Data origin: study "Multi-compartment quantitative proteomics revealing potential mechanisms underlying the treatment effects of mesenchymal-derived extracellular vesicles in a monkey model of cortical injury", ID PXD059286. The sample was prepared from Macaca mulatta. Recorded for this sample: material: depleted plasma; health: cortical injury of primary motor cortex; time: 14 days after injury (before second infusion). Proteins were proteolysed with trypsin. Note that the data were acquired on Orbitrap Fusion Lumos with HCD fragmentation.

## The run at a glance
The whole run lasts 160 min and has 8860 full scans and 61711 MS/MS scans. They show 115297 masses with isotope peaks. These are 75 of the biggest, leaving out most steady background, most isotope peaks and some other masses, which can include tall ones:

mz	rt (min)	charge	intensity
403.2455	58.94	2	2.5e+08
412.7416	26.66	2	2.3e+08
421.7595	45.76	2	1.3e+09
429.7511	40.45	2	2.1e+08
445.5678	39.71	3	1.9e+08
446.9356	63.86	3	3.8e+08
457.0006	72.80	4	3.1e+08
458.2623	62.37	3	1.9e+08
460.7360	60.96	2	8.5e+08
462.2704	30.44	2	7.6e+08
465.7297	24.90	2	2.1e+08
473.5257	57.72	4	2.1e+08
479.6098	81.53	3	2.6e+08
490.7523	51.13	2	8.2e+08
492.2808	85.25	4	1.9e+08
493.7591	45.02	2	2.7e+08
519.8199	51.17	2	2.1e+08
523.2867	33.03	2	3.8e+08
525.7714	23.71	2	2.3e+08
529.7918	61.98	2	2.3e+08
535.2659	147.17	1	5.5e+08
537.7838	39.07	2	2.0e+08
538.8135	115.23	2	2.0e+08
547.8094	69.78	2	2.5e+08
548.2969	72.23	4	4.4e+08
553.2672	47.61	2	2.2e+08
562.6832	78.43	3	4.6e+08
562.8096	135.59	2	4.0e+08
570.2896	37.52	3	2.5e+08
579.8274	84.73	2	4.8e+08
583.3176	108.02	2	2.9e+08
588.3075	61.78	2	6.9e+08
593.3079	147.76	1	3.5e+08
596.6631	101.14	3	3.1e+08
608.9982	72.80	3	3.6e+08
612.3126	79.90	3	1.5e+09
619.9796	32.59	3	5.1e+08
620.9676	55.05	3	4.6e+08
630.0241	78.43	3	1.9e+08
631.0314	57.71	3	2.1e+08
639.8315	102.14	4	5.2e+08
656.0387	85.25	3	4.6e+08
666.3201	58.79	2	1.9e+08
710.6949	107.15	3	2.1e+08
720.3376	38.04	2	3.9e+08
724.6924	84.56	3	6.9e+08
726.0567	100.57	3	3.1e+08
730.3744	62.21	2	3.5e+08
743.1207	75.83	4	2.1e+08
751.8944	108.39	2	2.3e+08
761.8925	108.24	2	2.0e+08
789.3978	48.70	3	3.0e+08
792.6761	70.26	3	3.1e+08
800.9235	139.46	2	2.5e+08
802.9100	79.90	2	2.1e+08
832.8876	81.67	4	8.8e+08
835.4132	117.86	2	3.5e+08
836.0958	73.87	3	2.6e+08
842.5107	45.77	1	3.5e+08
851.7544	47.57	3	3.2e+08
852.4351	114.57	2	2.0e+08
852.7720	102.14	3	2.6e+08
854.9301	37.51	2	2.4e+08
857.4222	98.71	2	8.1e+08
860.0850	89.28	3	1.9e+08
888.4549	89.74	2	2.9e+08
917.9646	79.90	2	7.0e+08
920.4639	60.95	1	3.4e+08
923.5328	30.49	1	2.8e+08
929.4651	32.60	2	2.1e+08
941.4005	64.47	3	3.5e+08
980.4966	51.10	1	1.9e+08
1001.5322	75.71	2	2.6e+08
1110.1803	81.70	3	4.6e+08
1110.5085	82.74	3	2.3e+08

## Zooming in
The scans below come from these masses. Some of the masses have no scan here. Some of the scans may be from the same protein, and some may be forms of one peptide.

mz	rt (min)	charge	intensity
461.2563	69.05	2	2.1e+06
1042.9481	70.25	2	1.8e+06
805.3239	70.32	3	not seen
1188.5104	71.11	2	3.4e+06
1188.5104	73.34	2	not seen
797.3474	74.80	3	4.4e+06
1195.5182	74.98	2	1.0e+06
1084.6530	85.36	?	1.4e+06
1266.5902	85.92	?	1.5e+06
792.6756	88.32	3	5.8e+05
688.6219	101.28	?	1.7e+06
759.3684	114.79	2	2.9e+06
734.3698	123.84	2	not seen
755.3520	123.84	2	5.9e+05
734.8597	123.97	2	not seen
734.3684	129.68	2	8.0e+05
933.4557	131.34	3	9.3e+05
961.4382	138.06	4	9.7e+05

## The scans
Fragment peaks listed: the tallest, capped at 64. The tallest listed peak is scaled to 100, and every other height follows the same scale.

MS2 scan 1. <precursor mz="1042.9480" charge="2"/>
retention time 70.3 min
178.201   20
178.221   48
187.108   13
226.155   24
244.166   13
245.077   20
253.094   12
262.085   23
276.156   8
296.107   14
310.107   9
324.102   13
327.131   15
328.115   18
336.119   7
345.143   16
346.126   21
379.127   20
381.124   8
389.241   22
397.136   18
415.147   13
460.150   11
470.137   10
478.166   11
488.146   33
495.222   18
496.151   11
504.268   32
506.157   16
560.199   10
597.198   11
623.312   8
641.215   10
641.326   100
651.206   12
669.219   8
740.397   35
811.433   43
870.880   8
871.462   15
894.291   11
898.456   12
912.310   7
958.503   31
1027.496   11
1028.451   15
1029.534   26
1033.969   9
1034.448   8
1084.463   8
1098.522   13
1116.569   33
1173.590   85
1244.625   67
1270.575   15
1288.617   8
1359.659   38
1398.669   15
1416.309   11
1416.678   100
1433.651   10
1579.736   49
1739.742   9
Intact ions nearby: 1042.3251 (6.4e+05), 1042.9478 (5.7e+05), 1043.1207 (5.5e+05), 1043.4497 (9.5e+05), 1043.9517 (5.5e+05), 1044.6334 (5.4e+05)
Match: EDTC[Carbamidomethyl]YGDAGSAFAVHDLEK (confidence 0.99)
From: Haptoglobin (HP, H9Z8D4)
Interpreted peaks: b2 = 245.077, int(HD) = 253.094, int(TC[Carbamidomethyl]) = 262.085, y2 = 276.156, int(C[Carbamidomethyl]Y-CO) = 296.107, int(C[Carbamidomethyl]Y) = 324.102, b3-H2O = 328.115, int(YGD) = 336.119, b3 = 346.126, int(C[Carbamidomethyl]YG) = 381.124, y3 = 389.241, b4-H2O = 488.146, int(HDLE) = 495.222, int(C[Carbamidomethyl]YGD) = 496.151, y4 = 504.268, b4 = 506.157, y5-H2O = 623.312, y5 = 641.326, b5-H2O = 651.206, b5 = 669.219, y6 = 740.397, y7 = 811.433, b8-H2O = 894.291, b8 = 912.310, y8 = 958.503, y9 = 1029.534, p-NH3²⁺ = 1034.448, y10 = 1116.569, y11 = 1173.590, y12 = 1244.625, y13 = 1359.659, y14-H2O = 1398.669, y14 = 1416.678, y15 = 1579.736

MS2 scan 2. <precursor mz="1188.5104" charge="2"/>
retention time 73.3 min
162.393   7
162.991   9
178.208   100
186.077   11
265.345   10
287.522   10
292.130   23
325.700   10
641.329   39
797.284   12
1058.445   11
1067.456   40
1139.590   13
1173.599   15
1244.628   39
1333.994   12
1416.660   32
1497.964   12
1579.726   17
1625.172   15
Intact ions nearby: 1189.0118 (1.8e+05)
Relative to scan 1, the neutral mass is about 291.12 Da heavier. Shared peaks include scan 1's y5, y11, y12, y14 and y15. Moved by the same mass: that scan's b4 to 797.284 (b6 here).
Match: YQEDTC[Carbamidomethyl]YGDAGSAFAVHDLEK (confidence 0.90)
From: Haptoglobin (HP, H9Z8D4)
Interpreted peaks: b2 = 292.130, y5 = 641.329, b6 = 797.284, y11 = 1173.599, y12 = 1244.628, y14 = 1416.660, y15 = 1579.726

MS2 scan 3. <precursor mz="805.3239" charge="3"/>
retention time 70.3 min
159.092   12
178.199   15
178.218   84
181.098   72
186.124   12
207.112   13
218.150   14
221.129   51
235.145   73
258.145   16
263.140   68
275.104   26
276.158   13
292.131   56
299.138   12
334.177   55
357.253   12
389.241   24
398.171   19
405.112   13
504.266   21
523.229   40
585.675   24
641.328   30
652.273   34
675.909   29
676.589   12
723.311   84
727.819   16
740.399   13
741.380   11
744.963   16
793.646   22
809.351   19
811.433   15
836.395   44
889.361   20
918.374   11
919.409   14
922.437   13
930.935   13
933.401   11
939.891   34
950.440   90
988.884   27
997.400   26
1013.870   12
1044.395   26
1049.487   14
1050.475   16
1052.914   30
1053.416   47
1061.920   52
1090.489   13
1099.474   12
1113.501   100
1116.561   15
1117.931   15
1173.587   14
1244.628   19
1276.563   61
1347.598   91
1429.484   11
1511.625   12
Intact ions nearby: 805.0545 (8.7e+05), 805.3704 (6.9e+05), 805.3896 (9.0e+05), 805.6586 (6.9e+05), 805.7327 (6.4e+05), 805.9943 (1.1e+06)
Relative to scan 2, this peptide measures about 37.94 Da heavier. The peaks in common include that scan's b2, y5, y11 and y12.
Match: YQEDTC[Carbamidomethyl]YGDAGSAFAVHDLEK plus a calcium ion in place of two protons (+37.947 Da), site not determined (confidence 0.90)
From: Haptoglobin (HP, H9Z8D4)
Interpreted peaks: y2-H2O = 258.145, b2-NH3 = 275.104, y2 = 276.158, b2 = 292.131, y3 = 389.241, y4 = 504.266, y5 = 641.328, y14²⁺ = 727.819, y6 = 740.399, y15²⁺ = 809.351, y7 = 811.433, y16²⁺ = 889.361, y17²⁺ = 939.891, y18-NH3²⁺ = 988.884, y18²⁺ = 997.400, y19-H2O²⁺ = 1052.914, y19-NH3²⁺ = 1053.416, y19²⁺ = 1061.920, y10 = 1116.561, y11 = 1173.587, y12 = 1244.628

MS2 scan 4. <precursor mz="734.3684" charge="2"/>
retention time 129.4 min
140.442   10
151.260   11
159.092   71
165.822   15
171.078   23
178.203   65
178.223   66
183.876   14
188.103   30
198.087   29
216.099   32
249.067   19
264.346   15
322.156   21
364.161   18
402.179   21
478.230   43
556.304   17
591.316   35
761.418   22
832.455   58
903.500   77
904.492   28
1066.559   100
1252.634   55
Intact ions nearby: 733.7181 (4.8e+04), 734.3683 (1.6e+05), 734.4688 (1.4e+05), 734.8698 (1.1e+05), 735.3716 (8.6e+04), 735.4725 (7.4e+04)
Match: NTWYAAGILSFD[Dehydrated]K (confidence 0.50) / NTWYAAGILS[Dehydrated]FDK (confidence 0.40)
From: Haptoglobin (HP, H9Z8D4)
Interpreted peaks for the leading candidate: imm W = 159.092, a2 = 188.103, b2-H2O = 198.087, b2 = 216.099, b3 = 402.179, y4 = 478.230, y5 = 591.316, y7 = 761.418, y8 = 832.455, y9 = 903.500, y10 = 1066.559, y11 = 1252.634

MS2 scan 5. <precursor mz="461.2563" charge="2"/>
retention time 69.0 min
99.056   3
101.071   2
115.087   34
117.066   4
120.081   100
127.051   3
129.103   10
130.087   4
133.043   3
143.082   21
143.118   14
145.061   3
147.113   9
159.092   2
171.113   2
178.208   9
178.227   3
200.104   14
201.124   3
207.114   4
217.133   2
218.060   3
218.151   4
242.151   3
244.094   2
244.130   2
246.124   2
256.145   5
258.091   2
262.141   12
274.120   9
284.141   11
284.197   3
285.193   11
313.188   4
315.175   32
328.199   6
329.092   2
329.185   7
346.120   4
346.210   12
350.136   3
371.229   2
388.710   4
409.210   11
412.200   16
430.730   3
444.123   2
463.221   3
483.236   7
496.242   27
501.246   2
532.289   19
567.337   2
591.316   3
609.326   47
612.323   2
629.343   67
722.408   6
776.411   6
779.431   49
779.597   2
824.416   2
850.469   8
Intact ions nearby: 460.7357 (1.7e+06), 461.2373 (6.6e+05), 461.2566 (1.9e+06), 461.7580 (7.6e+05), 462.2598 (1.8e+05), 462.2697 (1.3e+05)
Match: AAGILSFDK (confidence 0.99)
From: Haptoglobin (HP, H9Z8D4)
Interpreted peaks: a2 = 115.087, imm F = 120.081, y1-H2O = 129.103, y1-NH3 = 130.087, b2 = 143.082, int(GI-CO) = 143.118, y1 = 147.113, int(GI) = 171.113, b3 = 200.104, int(LS) = 201.124, int(AGI) = 242.151, y2-H2O = 244.130, y2 = 262.141, int(GIL) = 284.197, a4 = 285.193, b4 = 313.188, int(SFD) = 350.136, int(GILS) = 371.229, y3 = 409.210, int(LSFD) = 463.221, y4 = 496.242, y5-H2O = 591.316, y5 = 609.326, y6 = 722.408, y7 = 779.431, y8 = 850.469

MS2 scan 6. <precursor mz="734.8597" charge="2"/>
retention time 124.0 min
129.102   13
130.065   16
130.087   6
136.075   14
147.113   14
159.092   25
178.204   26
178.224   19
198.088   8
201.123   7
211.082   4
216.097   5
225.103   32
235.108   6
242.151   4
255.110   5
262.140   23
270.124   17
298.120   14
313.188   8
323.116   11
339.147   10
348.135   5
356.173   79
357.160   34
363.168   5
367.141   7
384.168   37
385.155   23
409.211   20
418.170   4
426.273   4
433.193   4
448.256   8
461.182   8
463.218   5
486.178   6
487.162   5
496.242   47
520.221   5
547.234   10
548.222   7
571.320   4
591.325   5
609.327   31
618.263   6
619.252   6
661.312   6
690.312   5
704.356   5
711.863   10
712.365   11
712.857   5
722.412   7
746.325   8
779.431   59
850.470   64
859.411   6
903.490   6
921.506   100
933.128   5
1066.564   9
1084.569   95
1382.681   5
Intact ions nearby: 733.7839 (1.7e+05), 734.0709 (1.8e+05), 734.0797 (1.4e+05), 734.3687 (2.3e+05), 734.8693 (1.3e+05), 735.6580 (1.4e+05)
Match: no reliable match

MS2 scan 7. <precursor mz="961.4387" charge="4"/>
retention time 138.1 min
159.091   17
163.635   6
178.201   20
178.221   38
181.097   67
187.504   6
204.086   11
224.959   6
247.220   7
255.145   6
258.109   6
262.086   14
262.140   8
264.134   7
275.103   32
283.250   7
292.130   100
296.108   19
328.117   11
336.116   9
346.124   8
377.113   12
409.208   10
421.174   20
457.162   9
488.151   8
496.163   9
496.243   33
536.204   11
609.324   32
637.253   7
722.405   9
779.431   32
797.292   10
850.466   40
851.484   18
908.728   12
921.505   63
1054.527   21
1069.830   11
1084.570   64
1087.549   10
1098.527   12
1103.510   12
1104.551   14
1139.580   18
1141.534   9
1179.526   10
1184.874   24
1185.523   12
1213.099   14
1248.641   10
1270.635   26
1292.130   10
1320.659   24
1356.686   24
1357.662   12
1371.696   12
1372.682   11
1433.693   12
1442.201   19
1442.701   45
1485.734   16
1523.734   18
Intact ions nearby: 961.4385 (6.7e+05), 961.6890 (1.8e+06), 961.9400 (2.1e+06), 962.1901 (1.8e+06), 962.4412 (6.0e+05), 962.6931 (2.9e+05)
Relative to scan 5, this peptide measures about 2921.23 Da heavier. Shared peaks include scan 5's y2, y3, y4, y5, y6, y7 and y8.
Match: YQEDTC[Carbamidomethyl]YGDAGSAFAVHDLEKNTWYAAGILSFDK (confidence 0.99)
From: Haptoglobin (HP, H9Z8D4)
Interpreted peaks: imm W = 159.091, int(QE) = 258.109, int(TC[Carbamidomethyl]) = 262.086, y2 = 262.140, a2 = 264.134, b2-NH3 = 275.103, b2 = 292.130, int(EDT-H2O) = 328.117, int(EDT) = 346.124, int(DTC[Carbamidomethyl]) = 377.113, y3 = 409.208, b3 = 421.174, y4 = 496.243, b4 = 536.204, y5 = 609.324, b5 = 637.253, y6 = 722.405, y7 = 779.431, y8 = 850.466, y9 = 921.505, y18²⁺ = 1054.527, y10 = 1084.570, y20²⁺ = 1139.580, y31³⁺ = 1141.534, y21²⁺ = 1213.099, y22²⁺ = 1248.641, y11 = 1270.635, y23²⁺ = 1292.130, y24²⁺ = 1320.659, y12 = 1371.696, y27-NH3²⁺ = 1433.693, y27²⁺ = 1442.201, y27²⁺ isotope = 1442.701, y13 = 1485.734, y28²⁺ = 1523.734

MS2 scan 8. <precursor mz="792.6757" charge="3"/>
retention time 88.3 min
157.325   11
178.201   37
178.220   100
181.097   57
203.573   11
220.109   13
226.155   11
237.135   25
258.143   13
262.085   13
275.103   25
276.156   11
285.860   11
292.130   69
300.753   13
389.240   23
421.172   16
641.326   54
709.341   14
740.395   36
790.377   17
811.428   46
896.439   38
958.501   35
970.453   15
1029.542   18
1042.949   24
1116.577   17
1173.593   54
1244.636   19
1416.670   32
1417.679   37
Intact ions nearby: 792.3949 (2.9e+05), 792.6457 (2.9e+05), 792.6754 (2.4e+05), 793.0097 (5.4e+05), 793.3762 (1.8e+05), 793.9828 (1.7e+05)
Same neutral mass as scan 2, at another charge, but 15 min later. Shared peaks include that scan's b2, y5, y11, y12 and y14.
Match: YQEDTC[Carbamidomethyl]YGDAGSAFAVHDLEK (confidence 0.99)
From: Haptoglobin (HP, H9Z8D4)
Interpreted peaks: int(VH) = 237.135, y2-H2O = 258.143, int(TC[Carbamidomethyl]) = 262.085, b2-NH3 = 275.103, y2 = 276.156, b2 = 292.130, y3 = 389.240, b3 = 421.172, y5 = 641.326, y6 = 740.395, y15²⁺ = 790.377, y7 = 811.428, y8 = 958.501, y9 = 1029.542, y19²⁺ = 1042.949, y10 = 1116.577, y11 = 1173.593, y12 = 1244.636, y14 = 1416.670, y14 isotope = 1417.679

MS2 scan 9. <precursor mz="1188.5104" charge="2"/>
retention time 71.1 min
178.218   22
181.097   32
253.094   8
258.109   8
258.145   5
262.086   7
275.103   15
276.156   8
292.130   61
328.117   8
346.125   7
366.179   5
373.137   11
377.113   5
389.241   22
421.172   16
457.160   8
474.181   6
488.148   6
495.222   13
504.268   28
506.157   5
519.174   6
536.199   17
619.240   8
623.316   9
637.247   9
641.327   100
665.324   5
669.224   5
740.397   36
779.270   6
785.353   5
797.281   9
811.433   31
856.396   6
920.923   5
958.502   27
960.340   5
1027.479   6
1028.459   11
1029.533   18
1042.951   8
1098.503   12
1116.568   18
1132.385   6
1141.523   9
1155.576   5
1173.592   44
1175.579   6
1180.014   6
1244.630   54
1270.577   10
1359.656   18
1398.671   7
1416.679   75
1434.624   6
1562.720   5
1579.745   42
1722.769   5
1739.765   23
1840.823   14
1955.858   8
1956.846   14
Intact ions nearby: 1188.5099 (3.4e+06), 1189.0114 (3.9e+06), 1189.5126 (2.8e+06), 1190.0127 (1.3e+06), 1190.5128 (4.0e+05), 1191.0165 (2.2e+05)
The same precursor as scan 2, but 2 min earlier. The peaks in common include scan 2's b2, b6, y5, y11, y12, y14 and y15.
Match: YQEDTC[Carbamidomethyl]YGDAGSAFAVHDLEK (confidence 0.99)
From: Haptoglobin (HP, H9Z8D4)
Interpreted peaks: int(HD) = 253.094, int(QE) = 258.109, y2-H2O = 258.145, int(TC[Carbamidomethyl]) = 262.086, b2-NH3 = 275.103, y2 = 276.156, b2 = 292.130, int(EDT-H2O) = 328.117, int(EDT) = 346.125, int(HDL) = 366.179, int(QED) = 373.137, int(DTC[Carbamidomethyl]) = 377.113, y3 = 389.241, b3 = 421.172, int(QEDT) = 474.181, int(HDLE) = 495.222, y4 = 504.268, int(EDTC[Carbamidomethyl]) = 506.157, b4-NH3 = 519.174, b4 = 536.199, b5-H2O = 619.240, y5-H2O = 623.316, b5 = 637.247, y5 = 641.327, y6 = 740.397, b6-H2O = 779.270, b6 = 797.281, y7 = 811.433, y17²⁺ = 920.923, y8 = 958.502, b7 = 960.340, y9 = 1029.533, y19²⁺ = 1042.951, y10 = 1116.568, b9 = 1132.385, y11-H2O = 1155.576, y11 = 1173.592, y12 = 1244.630, y13 = 1359.656, y14-H2O = 1398.671, y14 = 1416.679, y15-NH3 = 1562.720, y15 = 1579.745, y16 = 1739.765, y17 = 1840.823, y18 = 1955.858, y18 isotope = 1956.846

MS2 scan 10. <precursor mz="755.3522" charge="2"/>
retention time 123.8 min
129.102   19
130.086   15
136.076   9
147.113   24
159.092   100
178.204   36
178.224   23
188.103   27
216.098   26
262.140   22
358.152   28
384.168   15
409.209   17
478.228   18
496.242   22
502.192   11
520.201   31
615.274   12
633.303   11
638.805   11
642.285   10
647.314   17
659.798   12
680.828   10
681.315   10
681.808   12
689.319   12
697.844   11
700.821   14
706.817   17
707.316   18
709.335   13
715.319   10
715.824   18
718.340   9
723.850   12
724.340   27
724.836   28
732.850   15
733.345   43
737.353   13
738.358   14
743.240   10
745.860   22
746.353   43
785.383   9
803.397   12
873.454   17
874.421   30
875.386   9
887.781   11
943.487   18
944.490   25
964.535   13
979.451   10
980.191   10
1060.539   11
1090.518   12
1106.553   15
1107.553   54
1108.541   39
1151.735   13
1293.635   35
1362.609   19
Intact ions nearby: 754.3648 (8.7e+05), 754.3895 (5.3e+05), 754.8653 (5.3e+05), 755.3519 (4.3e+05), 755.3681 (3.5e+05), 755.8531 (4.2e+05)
Match: no confident match

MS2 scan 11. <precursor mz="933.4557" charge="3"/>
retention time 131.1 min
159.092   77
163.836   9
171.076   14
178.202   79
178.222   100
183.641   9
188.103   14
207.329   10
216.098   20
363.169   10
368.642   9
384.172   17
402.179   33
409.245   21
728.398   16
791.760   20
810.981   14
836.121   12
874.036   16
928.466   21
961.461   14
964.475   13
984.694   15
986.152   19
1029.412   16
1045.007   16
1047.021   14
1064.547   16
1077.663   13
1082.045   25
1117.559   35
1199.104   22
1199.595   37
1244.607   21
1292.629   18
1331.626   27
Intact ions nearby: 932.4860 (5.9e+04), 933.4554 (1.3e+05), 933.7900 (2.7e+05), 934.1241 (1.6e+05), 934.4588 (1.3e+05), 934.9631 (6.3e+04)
Match: NTWYAAGILSFDKSC[Carbamidomethyl]GVAEYGVYVK (confidence 0.90)
From: Haptoglobin (HP, H9Z8D4)
Interpreted peaks: imm W = 159.092, a2 = 188.103, b2 = 216.098, int(YAAG) = 363.169, b3-H2O = 384.172, b3 = 402.179, y3 = 409.245, y6 = 728.398, y8 = 928.466, y17²⁺ = 961.461, y20²⁺ = 1082.045, y21²⁺ = 1117.559, y22²⁺ = 1199.104, y11 = 1244.607, y12 = 1331.626

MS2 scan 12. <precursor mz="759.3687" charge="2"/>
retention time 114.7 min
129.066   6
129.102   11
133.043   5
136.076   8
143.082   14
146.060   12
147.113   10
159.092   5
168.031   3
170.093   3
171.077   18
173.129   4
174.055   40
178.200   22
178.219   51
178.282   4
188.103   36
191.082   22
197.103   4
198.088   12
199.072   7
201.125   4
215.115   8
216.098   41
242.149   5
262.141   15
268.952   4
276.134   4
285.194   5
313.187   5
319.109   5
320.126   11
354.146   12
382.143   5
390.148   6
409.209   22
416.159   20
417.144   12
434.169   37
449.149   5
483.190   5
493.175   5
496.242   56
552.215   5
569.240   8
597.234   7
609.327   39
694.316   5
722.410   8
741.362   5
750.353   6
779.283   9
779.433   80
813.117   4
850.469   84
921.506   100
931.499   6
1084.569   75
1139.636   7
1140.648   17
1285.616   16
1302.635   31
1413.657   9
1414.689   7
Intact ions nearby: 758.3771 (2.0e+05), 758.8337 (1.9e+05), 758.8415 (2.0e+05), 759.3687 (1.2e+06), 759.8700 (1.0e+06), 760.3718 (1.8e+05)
Compared with scan 5, the neutral mass is about 596.22 Da heavier. Shared peaks include that scan's y1, y2, y3, y4, y5, y6, y7 and y8.
Match: NTW[Dioxidation]YAAGILSFDK (confidence 0.90)
From: Haptoglobin (HP, H9Z8D4)
Interpreted peaks: int(AG) = 129.066, y1-H2O = 129.102, imm Y = 136.076, int(AA) = 143.082, y1 = 147.113, imm W = 159.092, int(LS-CO) = 173.129, a2 = 188.103, b2-H2O = 198.088, b2-NH3 = 199.072, int(LS) = 201.125, b2 = 216.098, int(AGI) = 242.149, y2 = 262.141, int(AAGI) = 313.187, int(TW[Dioxidation]) = 320.126, int(W[Dioxidation]Y-CO) = 354.146, int(W[Dioxidation]Y) = 382.143, y3 = 409.209, b3-H2O = 416.159, b3-NH3 = 417.144, b3 = 434.169, int(TW[Dioxidation]Y) = 483.190, y4 = 496.242, a4 = 569.240, b4 = 597.234, y5 = 609.327, y6 = 722.410, y7 = 779.433, y8 = 850.469, y9 = 921.506, y10 = 1084.569, y11-NH3 = 1285.616, y11 = 1302.635

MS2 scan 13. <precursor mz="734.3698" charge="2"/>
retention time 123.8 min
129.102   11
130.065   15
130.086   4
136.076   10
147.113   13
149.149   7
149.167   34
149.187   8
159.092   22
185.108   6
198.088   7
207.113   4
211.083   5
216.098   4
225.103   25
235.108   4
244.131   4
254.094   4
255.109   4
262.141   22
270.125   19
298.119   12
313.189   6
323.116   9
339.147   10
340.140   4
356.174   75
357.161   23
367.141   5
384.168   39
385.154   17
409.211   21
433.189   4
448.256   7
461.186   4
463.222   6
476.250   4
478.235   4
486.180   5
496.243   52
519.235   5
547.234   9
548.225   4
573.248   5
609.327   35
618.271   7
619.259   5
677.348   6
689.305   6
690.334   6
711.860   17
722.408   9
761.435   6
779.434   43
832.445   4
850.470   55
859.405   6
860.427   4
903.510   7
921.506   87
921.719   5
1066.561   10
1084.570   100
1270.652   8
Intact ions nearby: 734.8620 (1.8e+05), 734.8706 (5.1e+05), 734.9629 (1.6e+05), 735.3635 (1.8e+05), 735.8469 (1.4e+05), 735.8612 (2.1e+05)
Relative to scan 12, this peptide measures about 50.00 Da lighter. Shared peaks include scan 12's y3, y4, y5, y6, y7, y8, y9 and y10. Moved by the same mass: scan 12's b3 to 384.168, b4 to 547.234.
Match: NT[Dehydrated]WYAAGILSFDK (confidence 0.90)
From: Haptoglobin (HP, H9Z8D4)
Interpreted peaks: y1-H2O = 129.102, y1-NH3 = 130.086, imm Y = 136.076, y1 = 147.113, imm W = 159.092, b2 = 198.088, int(YA-CO) = 207.113, int(YA) = 235.108, y2-H2O = 244.131, y2 = 262.141, int(T[Dehydrated]W) = 270.125, int(AAGI) = 313.189, a3 = 356.174, b3-NH3 = 367.141, b3 = 384.168, y3 = 409.211, int(T[Dehydrated]WY) = 433.189, int(LSFD) = 463.222, y4-H2O = 478.235, y4 = 496.243, a4 = 519.235, b4 = 547.234, y5 = 609.327, b5 = 618.271, y12²⁺ = 677.348, b6 = 689.305, y6 = 722.408, y7 = 779.434, y8 = 850.470, b8 = 859.405, y9 = 921.506, y10-H2O = 1066.561, y10 = 1084.570, y11 = 1270.652

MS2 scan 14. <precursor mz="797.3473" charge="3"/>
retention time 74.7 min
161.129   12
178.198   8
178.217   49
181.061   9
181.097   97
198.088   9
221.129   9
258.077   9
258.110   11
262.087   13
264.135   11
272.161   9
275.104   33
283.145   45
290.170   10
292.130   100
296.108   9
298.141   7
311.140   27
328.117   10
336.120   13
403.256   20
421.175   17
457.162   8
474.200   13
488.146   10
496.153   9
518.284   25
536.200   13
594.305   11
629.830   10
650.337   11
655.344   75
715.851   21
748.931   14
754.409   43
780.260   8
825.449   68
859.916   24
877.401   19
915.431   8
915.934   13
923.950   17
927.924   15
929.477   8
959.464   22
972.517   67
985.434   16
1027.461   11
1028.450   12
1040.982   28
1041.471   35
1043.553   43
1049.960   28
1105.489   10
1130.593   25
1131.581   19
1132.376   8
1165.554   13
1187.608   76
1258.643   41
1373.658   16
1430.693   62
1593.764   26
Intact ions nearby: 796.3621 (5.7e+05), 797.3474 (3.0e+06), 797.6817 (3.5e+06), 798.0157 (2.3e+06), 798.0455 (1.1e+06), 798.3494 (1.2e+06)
Compared with scan 2, the neutral mass is about 14.01 Da heavier. The peaks in common include that scan's b2. Shifted by that mass: that scan's y5 to 655.344, y11 to 1187.608, y12 to 1258.643, y14 to 1430.693, y15 to 1593.764.
Match: YQEDTC[Carbamidomethyl]YGDAGSAFAVHDLEK[Methyl] (confidence 0.55) / YQEDTC[Carbamidomethyl]YGDAGSAFAVHDLE[Methyl]K (confidence 0.35)
From: Haptoglobin (HP, H9Z8D4)
Interpreted peaks for the leading candidate: y1 = 161.129, int(QE) = 258.110, int(TC[Carbamidomethyl]) = 262.087, a2 = 264.135, y2-H2O = 272.161, b2-NH3 = 275.104, y2 = 290.170, b2 = 292.130, int(YGD) = 336.120, y3 = 403.256, b3 = 421.175, int(C[Carbamidomethyl]YGD) = 496.153, y4 = 518.284, b4 = 536.200, y11²⁺ = 594.305, y12²⁺ = 629.830, y5 = 655.344, y14²⁺ = 715.851, y6 = 754.409, b6-NH3 = 780.260, y7 = 825.449, y16²⁺ = 877.401, y17²⁺ = 927.924, y8 = 972.517, y18²⁺ = 985.434, y9 = 1043.553, y19²⁺ = 1049.960, y10 = 1130.593, y11 = 1187.608, y12 = 1258.643, y13 = 1373.658, y14 = 1430.693, y15 = 1593.764

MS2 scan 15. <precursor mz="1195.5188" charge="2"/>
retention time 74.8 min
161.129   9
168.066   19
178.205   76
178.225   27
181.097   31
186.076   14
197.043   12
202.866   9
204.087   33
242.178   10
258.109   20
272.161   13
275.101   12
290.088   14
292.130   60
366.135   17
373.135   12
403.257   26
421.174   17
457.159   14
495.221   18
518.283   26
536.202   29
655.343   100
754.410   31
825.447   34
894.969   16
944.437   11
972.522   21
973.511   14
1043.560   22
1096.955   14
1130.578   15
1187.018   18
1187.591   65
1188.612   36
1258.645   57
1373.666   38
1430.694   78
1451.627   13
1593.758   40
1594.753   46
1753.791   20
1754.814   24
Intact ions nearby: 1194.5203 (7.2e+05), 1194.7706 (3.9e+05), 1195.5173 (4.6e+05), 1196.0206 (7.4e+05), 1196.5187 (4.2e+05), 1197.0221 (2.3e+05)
Match: YQEDTC[Carbamidomethyl]YGDAGSAFAVHDLE[Methyl]K (confidence 0.45) / YQEDTC[Carbamidomethyl]YGDAGSAFAVHDLEK[Methyl] (confidence 0.45)
From: Haptoglobin (HP, H9Z8D4)
Interpreted peaks for the leading candidate: int(QE) = 258.109, y2-H2O = 272.161, b2-NH3 = 275.101, b2 = 292.130, int(QED) = 373.135, y3 = 403.257, b3 = 421.174, y4 = 518.283, b4 = 536.202, y5 = 655.343, y6 = 754.410, y7 = 825.447, y8 = 972.522, y9 = 1043.560, y10 = 1130.578, p-NH3²⁺ = 1187.018, y12 = 1258.645, y13 = 1373.666, y14 = 1430.694, y15 = 1593.758, y15 isotope = 1594.753, y16 = 1753.791

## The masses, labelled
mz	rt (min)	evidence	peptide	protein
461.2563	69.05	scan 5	AAGILSFDK	Haptoglobin (H9Z8D4)
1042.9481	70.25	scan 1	EDTC[Carbamidomethyl]YGDAGSAFAVHDLEK	Haptoglobin (H9Z8D4)
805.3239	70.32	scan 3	YQEDTC[Carbamidomethyl]YGDAGSAFAVHDLEK plus a calcium ion in place of two protons (+37.947 Da), site not determined	Haptoglobin (H9Z8D4)
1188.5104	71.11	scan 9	YQEDTC[Carbamidomethyl]YGDAGSAFAVHDLEK	Haptoglobin (H9Z8D4)
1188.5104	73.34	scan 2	YQEDTC[Carbamidomethyl]YGDAGSAFAVHDLEK	Haptoglobin (H9Z8D4)
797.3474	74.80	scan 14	YQEDTC[Carbamidomethyl]YGDAGSAFAVHDLEK[Methyl] (site uncertain)	Haptoglobin (H9Z8D4)
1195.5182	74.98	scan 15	YQEDTC[Carbamidomethyl]YGDAGSAFAVHDLE[Methyl]K (site uncertain)	Haptoglobin (H9Z8D4)
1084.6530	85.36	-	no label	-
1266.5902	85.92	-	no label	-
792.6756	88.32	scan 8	YQEDTC[Carbamidomethyl]YGDAGSAFAVHDLEK	Haptoglobin (H9Z8D4)
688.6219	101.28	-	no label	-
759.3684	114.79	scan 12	NTW[Dioxidation]YAAGILSFDK	Haptoglobin (H9Z8D4)
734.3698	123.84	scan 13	NT[Dehydrated]WYAAGILSFDK	Haptoglobin (H9Z8D4)
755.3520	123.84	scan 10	no label	-
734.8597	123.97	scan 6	no label	-
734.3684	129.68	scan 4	NTWYAAGILSFD[Dehydrated]K (site uncertain)	Haptoglobin (H9Z8D4)
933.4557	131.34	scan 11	NTWYAAGILSFDKSC[Carbamidomethyl]GVAEYGVYVK	Haptoglobin (H9Z8D4)
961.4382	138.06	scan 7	YQEDTC[Carbamidomethyl]YGDAGSAFAVHDLEKNTWYAAGILSFDK	Haptoglobin (H9Z8D4)

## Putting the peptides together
- Scans 1, 2, 3, 4, 5, 7, 8, 9, 11, 12, 13, 14 and 15: 6 peptides of Haptoglobin (HP, H9Z8D4). These scans cover residues 287-332 of its 347 residues.